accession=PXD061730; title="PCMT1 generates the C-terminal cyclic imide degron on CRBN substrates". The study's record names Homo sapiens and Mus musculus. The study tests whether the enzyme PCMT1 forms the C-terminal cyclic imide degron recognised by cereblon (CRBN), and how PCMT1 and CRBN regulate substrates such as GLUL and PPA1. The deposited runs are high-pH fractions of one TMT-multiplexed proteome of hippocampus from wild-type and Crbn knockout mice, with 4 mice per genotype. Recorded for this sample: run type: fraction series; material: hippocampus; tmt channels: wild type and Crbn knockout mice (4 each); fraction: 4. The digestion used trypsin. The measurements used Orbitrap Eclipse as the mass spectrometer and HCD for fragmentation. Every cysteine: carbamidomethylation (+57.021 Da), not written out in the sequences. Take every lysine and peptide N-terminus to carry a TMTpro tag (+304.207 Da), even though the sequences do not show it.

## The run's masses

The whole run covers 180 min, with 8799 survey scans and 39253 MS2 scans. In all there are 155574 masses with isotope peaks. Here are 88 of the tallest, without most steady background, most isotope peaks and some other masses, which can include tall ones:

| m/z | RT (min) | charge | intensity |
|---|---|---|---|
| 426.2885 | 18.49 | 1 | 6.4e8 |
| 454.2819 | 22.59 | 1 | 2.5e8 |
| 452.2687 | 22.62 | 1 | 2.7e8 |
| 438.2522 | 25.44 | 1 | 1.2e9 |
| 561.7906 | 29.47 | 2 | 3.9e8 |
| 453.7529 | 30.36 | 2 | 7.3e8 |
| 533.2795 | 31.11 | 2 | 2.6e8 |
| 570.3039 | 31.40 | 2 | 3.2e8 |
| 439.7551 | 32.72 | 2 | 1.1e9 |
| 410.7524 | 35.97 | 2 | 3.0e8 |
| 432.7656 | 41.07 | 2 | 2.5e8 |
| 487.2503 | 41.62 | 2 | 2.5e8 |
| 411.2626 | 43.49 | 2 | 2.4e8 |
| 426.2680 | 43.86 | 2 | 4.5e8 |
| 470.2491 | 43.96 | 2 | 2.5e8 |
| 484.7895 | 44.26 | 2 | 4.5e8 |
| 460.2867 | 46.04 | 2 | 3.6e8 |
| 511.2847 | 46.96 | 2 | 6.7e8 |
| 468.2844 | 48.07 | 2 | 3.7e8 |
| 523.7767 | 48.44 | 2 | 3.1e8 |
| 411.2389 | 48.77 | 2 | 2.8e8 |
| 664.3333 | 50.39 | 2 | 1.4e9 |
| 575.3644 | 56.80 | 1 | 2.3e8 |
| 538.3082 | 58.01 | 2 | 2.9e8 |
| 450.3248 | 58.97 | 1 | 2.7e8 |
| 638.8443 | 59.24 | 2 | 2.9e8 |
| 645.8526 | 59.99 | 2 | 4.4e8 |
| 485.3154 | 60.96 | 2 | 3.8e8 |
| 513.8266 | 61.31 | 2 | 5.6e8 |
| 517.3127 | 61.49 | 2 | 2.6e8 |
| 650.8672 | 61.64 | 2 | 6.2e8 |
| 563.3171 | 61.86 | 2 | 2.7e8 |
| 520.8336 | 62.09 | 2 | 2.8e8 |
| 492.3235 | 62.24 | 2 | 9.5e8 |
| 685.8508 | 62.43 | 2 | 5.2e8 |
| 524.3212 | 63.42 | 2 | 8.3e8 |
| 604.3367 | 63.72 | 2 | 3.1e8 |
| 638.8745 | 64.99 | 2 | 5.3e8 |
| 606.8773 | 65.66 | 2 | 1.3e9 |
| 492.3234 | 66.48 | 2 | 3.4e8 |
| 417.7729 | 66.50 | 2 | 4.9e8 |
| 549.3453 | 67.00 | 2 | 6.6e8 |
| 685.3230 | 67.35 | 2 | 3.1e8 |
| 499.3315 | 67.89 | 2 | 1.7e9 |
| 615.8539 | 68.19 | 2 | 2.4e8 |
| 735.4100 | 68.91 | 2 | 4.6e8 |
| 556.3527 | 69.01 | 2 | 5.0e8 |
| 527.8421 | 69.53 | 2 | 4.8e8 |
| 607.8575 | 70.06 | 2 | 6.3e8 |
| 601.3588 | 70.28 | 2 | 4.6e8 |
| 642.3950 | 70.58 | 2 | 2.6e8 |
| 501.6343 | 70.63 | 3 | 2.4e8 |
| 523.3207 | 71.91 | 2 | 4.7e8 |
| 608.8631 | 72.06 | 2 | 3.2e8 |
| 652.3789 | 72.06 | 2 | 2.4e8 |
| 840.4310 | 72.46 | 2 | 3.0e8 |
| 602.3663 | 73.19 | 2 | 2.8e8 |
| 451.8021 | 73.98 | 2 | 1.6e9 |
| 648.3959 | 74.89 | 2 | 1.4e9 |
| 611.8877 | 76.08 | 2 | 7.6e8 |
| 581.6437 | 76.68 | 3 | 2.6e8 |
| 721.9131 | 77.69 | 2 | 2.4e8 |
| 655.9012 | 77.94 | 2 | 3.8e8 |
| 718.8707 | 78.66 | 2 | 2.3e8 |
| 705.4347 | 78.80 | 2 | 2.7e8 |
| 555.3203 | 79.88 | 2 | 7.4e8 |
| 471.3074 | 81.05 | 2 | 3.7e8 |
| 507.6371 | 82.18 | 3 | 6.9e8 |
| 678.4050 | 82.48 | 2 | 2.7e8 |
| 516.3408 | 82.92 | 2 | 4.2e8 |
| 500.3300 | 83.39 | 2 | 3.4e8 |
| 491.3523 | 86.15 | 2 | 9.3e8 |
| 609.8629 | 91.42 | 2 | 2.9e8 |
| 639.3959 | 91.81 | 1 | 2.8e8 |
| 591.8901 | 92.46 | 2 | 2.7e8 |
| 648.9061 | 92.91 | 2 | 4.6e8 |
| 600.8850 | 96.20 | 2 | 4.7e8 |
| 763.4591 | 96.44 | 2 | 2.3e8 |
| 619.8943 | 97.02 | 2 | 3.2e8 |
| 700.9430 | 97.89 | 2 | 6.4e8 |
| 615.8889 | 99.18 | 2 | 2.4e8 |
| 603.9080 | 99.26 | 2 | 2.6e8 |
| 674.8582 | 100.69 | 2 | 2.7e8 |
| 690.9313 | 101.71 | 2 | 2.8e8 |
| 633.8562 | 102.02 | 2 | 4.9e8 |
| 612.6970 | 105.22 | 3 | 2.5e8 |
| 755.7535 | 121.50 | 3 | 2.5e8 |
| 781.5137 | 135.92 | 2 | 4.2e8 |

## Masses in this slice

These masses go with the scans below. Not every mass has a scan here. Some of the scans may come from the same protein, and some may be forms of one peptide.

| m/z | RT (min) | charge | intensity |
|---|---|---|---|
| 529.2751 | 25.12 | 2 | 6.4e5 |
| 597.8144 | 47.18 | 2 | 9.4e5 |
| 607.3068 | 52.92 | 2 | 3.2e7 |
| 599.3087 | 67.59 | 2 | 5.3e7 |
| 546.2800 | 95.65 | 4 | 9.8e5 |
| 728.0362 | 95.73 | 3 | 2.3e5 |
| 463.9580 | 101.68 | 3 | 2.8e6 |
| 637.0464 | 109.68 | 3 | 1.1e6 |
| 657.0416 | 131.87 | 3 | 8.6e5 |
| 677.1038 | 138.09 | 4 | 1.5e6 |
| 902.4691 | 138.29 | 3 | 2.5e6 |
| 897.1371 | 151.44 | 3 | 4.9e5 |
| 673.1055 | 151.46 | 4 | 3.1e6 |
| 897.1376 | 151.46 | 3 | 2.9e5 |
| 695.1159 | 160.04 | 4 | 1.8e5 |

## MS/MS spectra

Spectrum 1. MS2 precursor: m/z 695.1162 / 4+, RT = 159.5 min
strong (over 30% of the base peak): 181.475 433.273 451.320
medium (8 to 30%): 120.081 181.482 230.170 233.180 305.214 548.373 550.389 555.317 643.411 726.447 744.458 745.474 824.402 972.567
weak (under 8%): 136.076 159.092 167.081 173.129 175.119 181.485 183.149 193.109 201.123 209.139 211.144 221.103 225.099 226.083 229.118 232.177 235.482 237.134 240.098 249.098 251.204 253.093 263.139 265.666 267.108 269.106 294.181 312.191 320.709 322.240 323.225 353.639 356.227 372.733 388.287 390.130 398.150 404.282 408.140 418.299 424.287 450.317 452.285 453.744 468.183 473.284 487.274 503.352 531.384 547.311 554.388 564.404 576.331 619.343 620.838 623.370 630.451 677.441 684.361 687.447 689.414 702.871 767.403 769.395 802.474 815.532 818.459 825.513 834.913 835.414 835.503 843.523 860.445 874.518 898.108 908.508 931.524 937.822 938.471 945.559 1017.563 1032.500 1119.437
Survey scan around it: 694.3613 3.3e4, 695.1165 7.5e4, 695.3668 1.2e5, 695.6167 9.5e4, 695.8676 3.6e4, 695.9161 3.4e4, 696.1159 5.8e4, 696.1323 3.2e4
Candidate: QPLTVEHMYEDISQDHVK, 99%
From: Ubiquitin-like-conjugating enzyme ATG3 (Atg3, Q9CPX6)
Fragment annotation:
imm(Y): 136.08
int PLT-H2O: 294.18
cleaved tag: 305.21
int PLT: 312.19
int YED-H2O: 390.13
int EHM: 398.15
int YED: 408.14
b1: 433.27
y1: 451.32
int SQDH: 468.18
y2: 550.39
b7^2: 555.32
b8^2: 620.84
b3: 643.41
y3: 687.45
b4-H2O: 726.45
b4: 744.46
y10^2: 769.40
y4: 802.47
a5: 815.53
b11^2: 824.40
b5-H2O: 825.51
y11^2: 834.91
y11^2 iso1: 835.41
b5: 843.52
b6: 972.57
y6: 1017.56

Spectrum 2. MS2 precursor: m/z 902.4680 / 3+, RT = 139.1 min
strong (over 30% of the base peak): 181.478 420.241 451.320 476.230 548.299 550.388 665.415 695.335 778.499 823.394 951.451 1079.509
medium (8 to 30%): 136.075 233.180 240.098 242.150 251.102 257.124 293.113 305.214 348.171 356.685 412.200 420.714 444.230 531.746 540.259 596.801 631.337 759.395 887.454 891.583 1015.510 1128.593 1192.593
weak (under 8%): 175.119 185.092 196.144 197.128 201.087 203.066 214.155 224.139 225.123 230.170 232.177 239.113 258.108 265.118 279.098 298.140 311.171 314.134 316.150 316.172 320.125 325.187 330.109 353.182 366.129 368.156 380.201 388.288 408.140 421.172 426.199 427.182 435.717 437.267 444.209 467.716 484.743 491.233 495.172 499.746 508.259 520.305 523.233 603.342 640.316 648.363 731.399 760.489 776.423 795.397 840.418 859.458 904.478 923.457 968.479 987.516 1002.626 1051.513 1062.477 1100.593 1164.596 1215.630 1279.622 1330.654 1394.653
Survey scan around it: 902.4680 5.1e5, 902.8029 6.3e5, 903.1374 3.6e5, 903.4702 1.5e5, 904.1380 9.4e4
Candidate: DQM[+15.9949]QQQLSDYEQLLDVK, 99%
From: Lamin-B1 (Lmnb1, P14733)
Fragment annotation:
imm(Y): 136.08
int SD: 203.07
int QL-CO: 214.16
int EQ-H2O: 240.10
int QL: 242.15
int DY-CO: 251.10
int QQ: 257.12
int EQ: 258.11
int YE-CO: 265.12
int DY: 279.10
int YE: 293.11
int LSD-H2O: 298.14
cleaved tag: 305.21
int LSD: 316.15
int SDY: 366.13
int DYE: 408.14
b1: 420.24
int YEQ: 421.17
int QLSD: 444.21
y1: 451.32
int SDYE: 495.17
a2: 520.31
b2: 548.30
y2: 550.39
b3-CH4SO: 631.34
y3: 665.42
b3: 695.34
b4-CH4SO: 759.40
y4-H2O: 760.49
y4: 778.50
a4: 795.40
b4: 823.39
b5-CH4SO: 887.45
y5: 891.58
a5: 923.46
b5: 951.45
b6-CH4SO: 1015.51
a6: 1051.51
b6-NH3: 1062.48
b6: 1079.51
b7-CH4SO: 1128.59
a7: 1164.60
b7: 1192.59
b8-CH4SO: 1215.63
b8: 1279.62
b9-CH4SO: 1330.65
b9: 1394.65

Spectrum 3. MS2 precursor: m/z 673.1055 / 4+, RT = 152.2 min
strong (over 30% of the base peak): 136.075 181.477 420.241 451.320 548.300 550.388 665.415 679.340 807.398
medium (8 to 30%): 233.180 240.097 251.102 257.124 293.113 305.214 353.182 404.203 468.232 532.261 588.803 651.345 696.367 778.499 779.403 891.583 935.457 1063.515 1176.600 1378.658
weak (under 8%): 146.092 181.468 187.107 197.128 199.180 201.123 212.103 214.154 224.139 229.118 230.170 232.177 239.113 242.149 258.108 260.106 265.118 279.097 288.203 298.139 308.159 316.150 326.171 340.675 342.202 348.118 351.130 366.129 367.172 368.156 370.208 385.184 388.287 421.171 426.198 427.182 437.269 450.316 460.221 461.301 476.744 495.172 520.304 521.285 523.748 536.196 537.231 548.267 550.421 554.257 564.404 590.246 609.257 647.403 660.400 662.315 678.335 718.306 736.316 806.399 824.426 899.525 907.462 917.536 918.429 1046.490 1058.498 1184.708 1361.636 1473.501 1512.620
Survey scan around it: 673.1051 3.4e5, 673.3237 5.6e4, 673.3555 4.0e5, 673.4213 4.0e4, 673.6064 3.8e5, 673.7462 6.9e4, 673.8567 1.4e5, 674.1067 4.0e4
Relative to scan 2, this peptide measures about 15.99 Da lighter. Shared peaks include that scan's b1, b2, y1, y2, y3, y4 and y5. Shifted by that mass: that scan's b3 to 679.34, b4 to 807.40, b5 to 935.46, b6 to 1063.52, b7 to 1176.60.
Candidate: DQMQQQLSDYEQLLDVK, 99%
From: Lamin-B1 (Lmnb1, P14733)
Fragment annotation:
imm(Y): 136.08
int LS: 201.12
int QL-CO: 214.15
int LD: 229.12
int EQ-H2O: 240.10
int QL: 242.15
int DY-CO: 251.10
int QQ: 257.12
int EQ: 258.11
int QM: 260.11
int YE-CO: 265.12
int DY: 279.10
int YE: 293.11
int LSD-H2O: 298.14
cleaved tag: 305.21
int LSD: 316.15
int LLD: 342.20
int SDY-H2O: 348.12
int SDY: 366.13
int QQL: 370.21
int QQQ: 385.18
b1: 420.24
int YEQ: 421.17
y1: 451.32
int SDYE: 495.17
a2: 520.30
int DYEQ: 536.20
b2: 548.30
y2: 550.39
y3-H2O: 647.40
a3: 651.35
b3-NH3: 662.32
y3: 665.42
b3: 679.34
y4: 778.50
a4: 779.40
b4: 807.40
y5: 891.58
a5: 907.46
b5-NH3: 918.43
b5: 935.46
b6-NH3: 1046.49
b6: 1063.52
b7: 1176.60
b9-NH3: 1361.64
b9: 1378.66

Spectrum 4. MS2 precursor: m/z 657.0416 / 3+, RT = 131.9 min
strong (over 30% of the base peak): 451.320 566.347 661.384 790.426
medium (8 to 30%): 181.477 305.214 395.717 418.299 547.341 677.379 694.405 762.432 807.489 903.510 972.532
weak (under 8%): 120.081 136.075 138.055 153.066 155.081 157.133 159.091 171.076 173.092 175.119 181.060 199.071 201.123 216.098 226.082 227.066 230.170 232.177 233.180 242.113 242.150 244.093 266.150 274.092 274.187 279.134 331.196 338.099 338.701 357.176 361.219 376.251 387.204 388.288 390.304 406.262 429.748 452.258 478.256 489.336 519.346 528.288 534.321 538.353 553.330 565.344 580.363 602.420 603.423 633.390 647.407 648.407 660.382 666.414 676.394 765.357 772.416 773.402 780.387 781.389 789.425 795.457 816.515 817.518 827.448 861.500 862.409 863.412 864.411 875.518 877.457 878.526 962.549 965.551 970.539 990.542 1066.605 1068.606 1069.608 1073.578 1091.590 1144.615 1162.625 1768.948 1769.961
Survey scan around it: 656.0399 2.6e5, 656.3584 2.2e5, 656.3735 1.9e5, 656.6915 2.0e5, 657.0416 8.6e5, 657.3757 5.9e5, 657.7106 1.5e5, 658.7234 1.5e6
Candidate: LENELSTALQDK, 99%
From: Nuclear mitotic apparatus protein 1 (Numa1, E9Q7G0)
Fragment annotation:
int TA-H2O: 155.08
int TA: 173.09
int LS: 201.12
int EN-CO: 216.10
int EN-H2O: 226.08
int LQ: 242.15
int EN: 244.09
cleaved tag: 305.21
y3-H2O^2: 338.70
int NEL: 357.18
a1: 390.30
b1: 418.30
y1: 451.32
a2: 519.35
b2: 547.34
y2: 566.35
a3: 633.39
b3: 661.38
y3-H2O: 676.39
y3-NH3: 677.38
y3: 694.41
a4: 762.43
b4-H2O: 772.42
b4-NH3: 773.40
b4: 790.43
y4: 807.49
y5-NH3: 861.50
a5: 875.52
y5: 878.53
b5: 903.51
y6-NH3: 962.55
b6-H2O: 972.53
b6: 990.54
y7: 1066.61
b7-H2O: 1073.58
b7: 1091.59
b8-H2O: 1144.62
b8: 1162.63

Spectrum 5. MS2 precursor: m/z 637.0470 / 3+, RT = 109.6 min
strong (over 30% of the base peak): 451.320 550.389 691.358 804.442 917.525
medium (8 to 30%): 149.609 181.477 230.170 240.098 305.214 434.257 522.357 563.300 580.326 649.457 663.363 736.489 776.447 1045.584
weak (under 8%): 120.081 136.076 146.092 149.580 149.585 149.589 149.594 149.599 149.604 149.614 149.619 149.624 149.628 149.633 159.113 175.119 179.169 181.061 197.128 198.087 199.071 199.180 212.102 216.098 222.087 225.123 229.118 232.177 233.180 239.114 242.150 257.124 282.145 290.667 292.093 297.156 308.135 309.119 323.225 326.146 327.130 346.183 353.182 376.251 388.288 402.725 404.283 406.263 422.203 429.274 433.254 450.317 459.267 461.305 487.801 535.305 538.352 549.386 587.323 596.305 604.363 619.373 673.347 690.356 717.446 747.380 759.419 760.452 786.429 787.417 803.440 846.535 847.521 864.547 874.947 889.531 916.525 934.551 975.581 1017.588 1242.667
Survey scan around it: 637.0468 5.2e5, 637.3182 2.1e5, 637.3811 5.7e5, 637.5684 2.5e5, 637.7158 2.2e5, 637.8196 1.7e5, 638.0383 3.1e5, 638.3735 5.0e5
Candidate: EEQLLQQSVVK, 99%
From: Phosducin-like protein 3 (Pdcl3, Q8BVF2)
Fragment annotation:
int QS-H2O: 198.09
int QS: 216.10
int QL: 242.15
int QQ: 257.12
cleaved tag: 305.21
a1: 406.26
b1: 434.26
y1: 451.32
y6-H2O^2: 487.80
a2: 535.31
y2: 550.39
b2: 563.30
y3: 649.46
a3: 663.36
b3-H2O: 673.35
b3: 691.36
y4: 736.49
a4: 776.45
b4-H2O: 786.43
b4-NH3: 787.42
b4: 804.44
y5-H2O: 846.54
y5-NH3: 847.52
y5: 864.55
a5: 889.53
b5: 917.53
y6-NH3: 975.58
a6: 1017.59
b6: 1045.58
b8-H2O: 1242.67

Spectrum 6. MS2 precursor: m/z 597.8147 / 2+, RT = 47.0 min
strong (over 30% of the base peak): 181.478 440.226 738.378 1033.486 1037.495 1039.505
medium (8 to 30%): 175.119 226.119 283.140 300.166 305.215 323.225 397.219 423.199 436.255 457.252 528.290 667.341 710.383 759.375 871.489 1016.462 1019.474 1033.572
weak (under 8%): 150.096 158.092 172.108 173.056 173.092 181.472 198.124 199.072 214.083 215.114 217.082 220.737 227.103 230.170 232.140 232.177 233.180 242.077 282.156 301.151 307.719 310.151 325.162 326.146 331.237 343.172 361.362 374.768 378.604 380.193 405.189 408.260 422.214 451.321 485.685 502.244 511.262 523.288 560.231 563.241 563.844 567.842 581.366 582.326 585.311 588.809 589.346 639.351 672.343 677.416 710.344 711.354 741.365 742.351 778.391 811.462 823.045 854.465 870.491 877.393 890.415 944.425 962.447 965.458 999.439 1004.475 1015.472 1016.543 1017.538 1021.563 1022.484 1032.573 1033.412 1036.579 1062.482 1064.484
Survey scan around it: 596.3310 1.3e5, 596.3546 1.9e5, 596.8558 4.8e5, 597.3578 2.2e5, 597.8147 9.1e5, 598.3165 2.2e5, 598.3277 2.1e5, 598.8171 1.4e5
Candidate: MSSGAPQGR, 99%
From: Nuclear mitotic apparatus protein 1 (Numa1, E9Q7G0)
Fragment annotation:
y1-NH3: 158.09
y1: 175.12
y2-NH3: 215.11
int GAP: 226.12
y2: 232.14
int PQG: 283.14
cleaved tag: 305.22
y3-NH3: 343.17
y8^2: 380.19
a1: 408.26
b1: 436.26
y4-NH3: 440.23
y4: 457.25
y5-NH3: 511.26
b2: 523.29
y5: 528.29
a3: 582.33
y6: 585.31
prec-H2O^2: 588.81
a4: 639.35
b4: 667.34
y7: 672.34
a5: 710.38
b5: 738.38
y8-H2O: 741.37
y8-NH3: 742.35
y8: 759.38

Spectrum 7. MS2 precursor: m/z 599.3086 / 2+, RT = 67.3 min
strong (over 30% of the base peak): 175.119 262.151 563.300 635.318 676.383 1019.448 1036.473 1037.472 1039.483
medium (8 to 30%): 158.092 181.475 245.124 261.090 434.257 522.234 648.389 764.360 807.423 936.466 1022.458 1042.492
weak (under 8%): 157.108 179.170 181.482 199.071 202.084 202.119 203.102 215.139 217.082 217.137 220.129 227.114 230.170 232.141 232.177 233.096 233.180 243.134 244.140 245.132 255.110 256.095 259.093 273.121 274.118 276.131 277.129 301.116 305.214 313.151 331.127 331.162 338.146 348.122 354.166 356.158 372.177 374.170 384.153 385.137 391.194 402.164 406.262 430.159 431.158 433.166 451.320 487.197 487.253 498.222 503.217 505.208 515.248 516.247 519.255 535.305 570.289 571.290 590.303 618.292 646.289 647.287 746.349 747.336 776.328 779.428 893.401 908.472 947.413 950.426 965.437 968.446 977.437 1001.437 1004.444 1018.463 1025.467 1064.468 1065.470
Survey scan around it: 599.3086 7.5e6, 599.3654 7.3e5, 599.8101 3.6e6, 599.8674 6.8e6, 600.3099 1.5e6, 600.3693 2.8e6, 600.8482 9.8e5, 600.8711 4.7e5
Candidate: EELMESR, 99%
From: Lamin-B1 (Lmnb1, P14733)
Fragment annotation:
y1-H2O: 157.11
y1-NH3: 158.09
y1: 175.12
int ES-H2O: 199.07
int EL-CO: 215.14
int ES: 217.08
int LM-CO: 217.14
int ME-CO: 233.10
int EL: 243.13
y2-H2O: 244.14
y2-NH3: 245.12
int LM: 245.13
int ME: 261.09
y2: 262.15
cleaved tag: 305.21
int MES: 348.12
y3-NH3: 374.17
y3: 391.19
a1: 406.26
b1: 434.26
int ELME: 503.22
y4-NH3: 505.21
y4: 522.23
a2: 535.31
b2: 563.30
prec-H2O^2: 590.30
y5-NH3: 618.29
y5: 635.32
a3: 648.39
b3: 676.38
y6-H2O: 746.35
y6-NH3: 747.34
y6: 764.36
a4: 779.43
b4: 807.42
a5: 908.47
b5: 936.47

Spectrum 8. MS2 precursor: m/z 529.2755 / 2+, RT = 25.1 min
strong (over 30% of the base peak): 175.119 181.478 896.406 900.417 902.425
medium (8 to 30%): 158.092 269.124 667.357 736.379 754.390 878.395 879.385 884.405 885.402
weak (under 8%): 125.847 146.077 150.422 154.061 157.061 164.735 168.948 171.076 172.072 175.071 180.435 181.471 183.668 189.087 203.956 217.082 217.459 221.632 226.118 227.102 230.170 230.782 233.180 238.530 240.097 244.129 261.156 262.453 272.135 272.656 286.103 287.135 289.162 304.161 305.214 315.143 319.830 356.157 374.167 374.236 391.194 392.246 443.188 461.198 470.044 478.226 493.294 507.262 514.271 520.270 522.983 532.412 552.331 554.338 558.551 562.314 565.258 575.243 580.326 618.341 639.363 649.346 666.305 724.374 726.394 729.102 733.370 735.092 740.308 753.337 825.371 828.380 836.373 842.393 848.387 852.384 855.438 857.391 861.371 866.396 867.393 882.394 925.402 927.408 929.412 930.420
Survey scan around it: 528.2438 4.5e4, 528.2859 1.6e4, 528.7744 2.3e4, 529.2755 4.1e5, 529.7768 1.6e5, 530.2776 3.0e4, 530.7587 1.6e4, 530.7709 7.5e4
Candidate: STSSSER, 99%
From: Phosphatidylinositol-3,5-bisphosphate 3-phosphatase MTMR2 (Mtmr2, Q9Z2D1)
Fragment annotation:
y1-NH3: 158.09
y1: 175.12
y2-NH3: 287.14
y2: 304.16
cleaved tag: 305.21
y3-NH3: 374.17
y3: 391.19
b1: 392.25
y4-NH3: 461.20
y4: 478.23
b2: 493.29
prec-H2O^2: 520.27
a3: 552.33
b3-H2O: 562.31
y5: 565.26
b3: 580.33
a4: 639.36
b4-H2O: 649.35
y6: 666.31
b4: 667.36
a5: 726.39
b5-H2O: 736.38
b5: 754.39

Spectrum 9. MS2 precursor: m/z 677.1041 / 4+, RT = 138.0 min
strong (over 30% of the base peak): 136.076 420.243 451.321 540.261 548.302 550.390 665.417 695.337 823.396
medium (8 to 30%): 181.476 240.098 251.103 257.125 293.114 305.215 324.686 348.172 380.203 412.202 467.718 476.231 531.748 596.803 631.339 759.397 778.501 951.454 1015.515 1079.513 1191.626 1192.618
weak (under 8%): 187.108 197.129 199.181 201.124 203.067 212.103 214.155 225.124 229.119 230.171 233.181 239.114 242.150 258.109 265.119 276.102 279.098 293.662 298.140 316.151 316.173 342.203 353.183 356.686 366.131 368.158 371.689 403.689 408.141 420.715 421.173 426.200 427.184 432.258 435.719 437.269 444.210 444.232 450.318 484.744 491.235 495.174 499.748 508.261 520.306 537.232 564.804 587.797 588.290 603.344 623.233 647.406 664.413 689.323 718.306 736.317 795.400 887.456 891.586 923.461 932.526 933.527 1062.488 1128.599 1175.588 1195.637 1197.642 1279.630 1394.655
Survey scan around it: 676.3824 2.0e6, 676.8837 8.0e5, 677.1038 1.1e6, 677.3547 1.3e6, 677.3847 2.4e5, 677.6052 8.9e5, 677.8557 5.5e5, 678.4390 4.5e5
Same neutral mass as scan 2, at another charge. The peaks in common include scan 2's b6, b8, b9, y1, y2, y3, y4 and y5.
Candidate: DQM[+15.9949]QQQLSDYEQLLDVK, 99%
From: Lamin-B1 (Lmnb1, P14733)
Fragment annotation:
imm(Y): 136.08
int LS: 201.12
int SD: 203.07
int QL-CO: 214.16
int LD: 229.12
int EQ-H2O: 240.10
int QL: 242.15
int DY-CO: 251.10
int QQ: 257.13
int EQ: 258.11
int YE-CO: 265.12
int QM[+15.9949]: 276.10
int DY: 279.10
int YE: 293.11
int LSD-H2O: 298.14
cleaved tag: 305.22
int LSD: 316.15
int LLD: 342.20
int SDY: 366.13
int DYE: 408.14
b1: 420.24
int YEQ: 421.17
int QLSD: 444.21
y1: 451.32
int SDYE: 495.17
a2: 520.31
b2: 548.30
y2: 550.39
b3-CH4SO: 631.34
y3-H2O: 647.41
y3: 665.42
b3: 695.34
b4-CH4SO: 759.40
y4: 778.50
a4: 795.40
b4: 823.40
b5-CH4SO: 887.46
y5: 891.59
a5: 923.46
b5: 951.45
b6-CH4SO: 1015.52
b6-NH3: 1062.49
b6: 1079.51
b7-CH4SO: 1128.60
b8: 1279.63
b9: 1394.66

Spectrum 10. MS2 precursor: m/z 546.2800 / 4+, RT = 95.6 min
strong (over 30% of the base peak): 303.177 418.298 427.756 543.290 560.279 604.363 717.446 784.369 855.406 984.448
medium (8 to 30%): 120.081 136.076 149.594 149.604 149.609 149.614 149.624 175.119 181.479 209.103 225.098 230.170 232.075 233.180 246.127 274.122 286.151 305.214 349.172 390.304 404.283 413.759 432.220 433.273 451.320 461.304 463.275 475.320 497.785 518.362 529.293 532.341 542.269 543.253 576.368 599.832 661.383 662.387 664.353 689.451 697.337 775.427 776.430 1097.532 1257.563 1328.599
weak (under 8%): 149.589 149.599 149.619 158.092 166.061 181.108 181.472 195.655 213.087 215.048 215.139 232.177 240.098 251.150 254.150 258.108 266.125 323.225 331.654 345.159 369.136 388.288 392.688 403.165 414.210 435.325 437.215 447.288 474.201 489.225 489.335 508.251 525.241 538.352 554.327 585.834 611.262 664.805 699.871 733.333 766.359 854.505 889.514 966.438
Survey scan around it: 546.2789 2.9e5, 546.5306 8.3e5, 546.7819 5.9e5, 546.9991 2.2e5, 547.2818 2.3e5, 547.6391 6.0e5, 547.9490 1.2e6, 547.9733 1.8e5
Candidate: IGELHACIEASHQEQR, 99%
From: Nuclear mitotic apparatus protein 1 (Numa1, E9Q7G0)
Fragment annotation:
y1-NH3: 158.09
y1: 175.12
int HA-CO: 181.11
int HA: 209.10
int SH: 225.10
int AC: 232.08
int QE-H2O: 240.10
int CI-CO: 246.13
int LH: 251.15
int QE: 258.11
int HQ: 266.13
int CI: 274.12
y2-NH3: 286.15
y2: 303.18
cleaved tag: 305.21
int ACI: 345.16
y5^2: 349.17
int HAC: 369.14
a1: 390.30
y6^2: 392.69
int CIE: 403.17
y3-H2O: 414.21
b1: 418.30
b5^2: 427.76
y3: 432.22
int GELH: 437.22
b6^2: 463.28
int ACIE: 474.20
b2: 475.32
y12^3: 489.23
y4-H2O: 542.27
y4-NH3: 543.25
b7^2: 543.29
y4: 560.28
a3: 576.37
b8^2: 599.83
b3: 604.36
b9^2: 664.35
y11^2: 664.81
a4: 689.45
y5: 697.34
b10^2: 699.87
b4: 717.45
y12^2: 733.33
y6-H2O: 766.36
y6: 784.37
b5: 854.51
y7: 855.41
y8-H2O: 966.44
y8: 984.45
y9: 1097.53
y10: 1257.56
y11: 1328.60

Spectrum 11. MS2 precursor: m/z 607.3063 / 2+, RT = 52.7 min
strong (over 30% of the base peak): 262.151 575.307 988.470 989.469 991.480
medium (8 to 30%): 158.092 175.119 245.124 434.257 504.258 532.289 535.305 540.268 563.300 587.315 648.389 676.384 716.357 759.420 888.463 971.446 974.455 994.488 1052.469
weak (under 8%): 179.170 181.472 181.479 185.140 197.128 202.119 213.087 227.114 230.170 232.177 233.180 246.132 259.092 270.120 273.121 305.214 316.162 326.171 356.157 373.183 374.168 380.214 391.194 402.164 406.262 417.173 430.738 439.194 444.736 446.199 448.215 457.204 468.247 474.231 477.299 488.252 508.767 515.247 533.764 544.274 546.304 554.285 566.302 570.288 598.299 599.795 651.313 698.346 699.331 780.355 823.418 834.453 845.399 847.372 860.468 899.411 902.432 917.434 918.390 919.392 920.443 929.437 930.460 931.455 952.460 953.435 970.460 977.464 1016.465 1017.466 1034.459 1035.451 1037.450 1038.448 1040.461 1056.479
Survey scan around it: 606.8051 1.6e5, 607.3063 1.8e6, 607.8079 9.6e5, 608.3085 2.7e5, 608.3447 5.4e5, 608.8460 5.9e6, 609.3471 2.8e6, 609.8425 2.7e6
Against scan 7, this peptide measures about 16.00 Da heavier. Recurring here: that scan's b1, b2, b3, y1, y2 and y3. Shifted by that mass: scan 7's b4 to 823.42, b5 to 952.46, y5 to 651.31, y6 to 780.36.
Candidate: EELM[+15.9949]ESR, 99%
From: Lamin-B1 (Lmnb1, P14733)
Fragment annotation:
y1-NH3: 158.09
y1: 175.12
y2-NH3: 245.12
y2: 262.15
cleaved tag: 305.21
y3-H2O: 373.18
y3-NH3: 374.17
y3: 391.19
a1: 406.26
b1: 434.26
y4-CH4SO: 474.23
a2: 535.31
b2: 563.30
prec-CH4SO^2: 575.31
y5-CH4SO: 587.32
prec-H2O^2: 598.30
a3: 648.39
y5: 651.31
b3: 676.38
y6-CH4SO: 716.36
b4-CH4SO: 759.42
y6: 780.36
b4: 823.42
b5-CH4SO: 888.46
b5: 952.46

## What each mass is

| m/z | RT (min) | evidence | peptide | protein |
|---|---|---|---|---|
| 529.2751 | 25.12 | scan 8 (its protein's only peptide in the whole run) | STSSSER | Mtmr2 (rests on one peptide) |
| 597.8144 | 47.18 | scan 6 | MSSGAPQGR | Numa1 |
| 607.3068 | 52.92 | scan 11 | EELM[+15.9949]ESR | Lmnb1 |
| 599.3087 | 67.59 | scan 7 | EELMESR | Lmnb1 |
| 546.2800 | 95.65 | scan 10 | IGELHACIEASHQEQR | Numa1 |
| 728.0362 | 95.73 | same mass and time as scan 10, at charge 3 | IGELHACIEASHQEQR | Numa1 |
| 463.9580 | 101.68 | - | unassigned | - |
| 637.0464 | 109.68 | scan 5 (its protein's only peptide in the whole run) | EEQLLQQSVVK | Pdcl3 (rests on one peptide) |
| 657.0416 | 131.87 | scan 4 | LENELSTALQDK | Numa1 |
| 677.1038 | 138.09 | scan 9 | DQM[+15.9949]QQQLSDYEQLLDVK | Lmnb1 |
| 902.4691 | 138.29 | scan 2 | DQM[+15.9949]QQQLSDYEQLLDVK | Lmnb1 |
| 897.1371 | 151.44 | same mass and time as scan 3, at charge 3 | DQMQQQLSDYEQLLDVK | Lmnb1 |
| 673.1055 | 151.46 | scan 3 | DQMQQQLSDYEQLLDVK | Lmnb1 |
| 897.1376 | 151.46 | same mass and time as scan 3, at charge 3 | DQMQQQLSDYEQLLDVK | Lmnb1 |
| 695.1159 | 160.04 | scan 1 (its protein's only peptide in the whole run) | QPLTVEHMYEDISQDHVK | Atg3 (rests on one peptide) |

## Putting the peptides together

- Scans 2, 3, 7, 9 and 11: 2 peptides of Lamin-B1 (Lmnb1, P14733). These scans cover residues 292-298 and 352-368 of its 588 residues.
- Scans 4, 6 and 10: 3 peptides of Nuclear mitotic apparatus protein 1 (Numa1, E9Q7G0). These scans cover residues 360-371, 646-661 and 1873-1881 of its 2094 residues.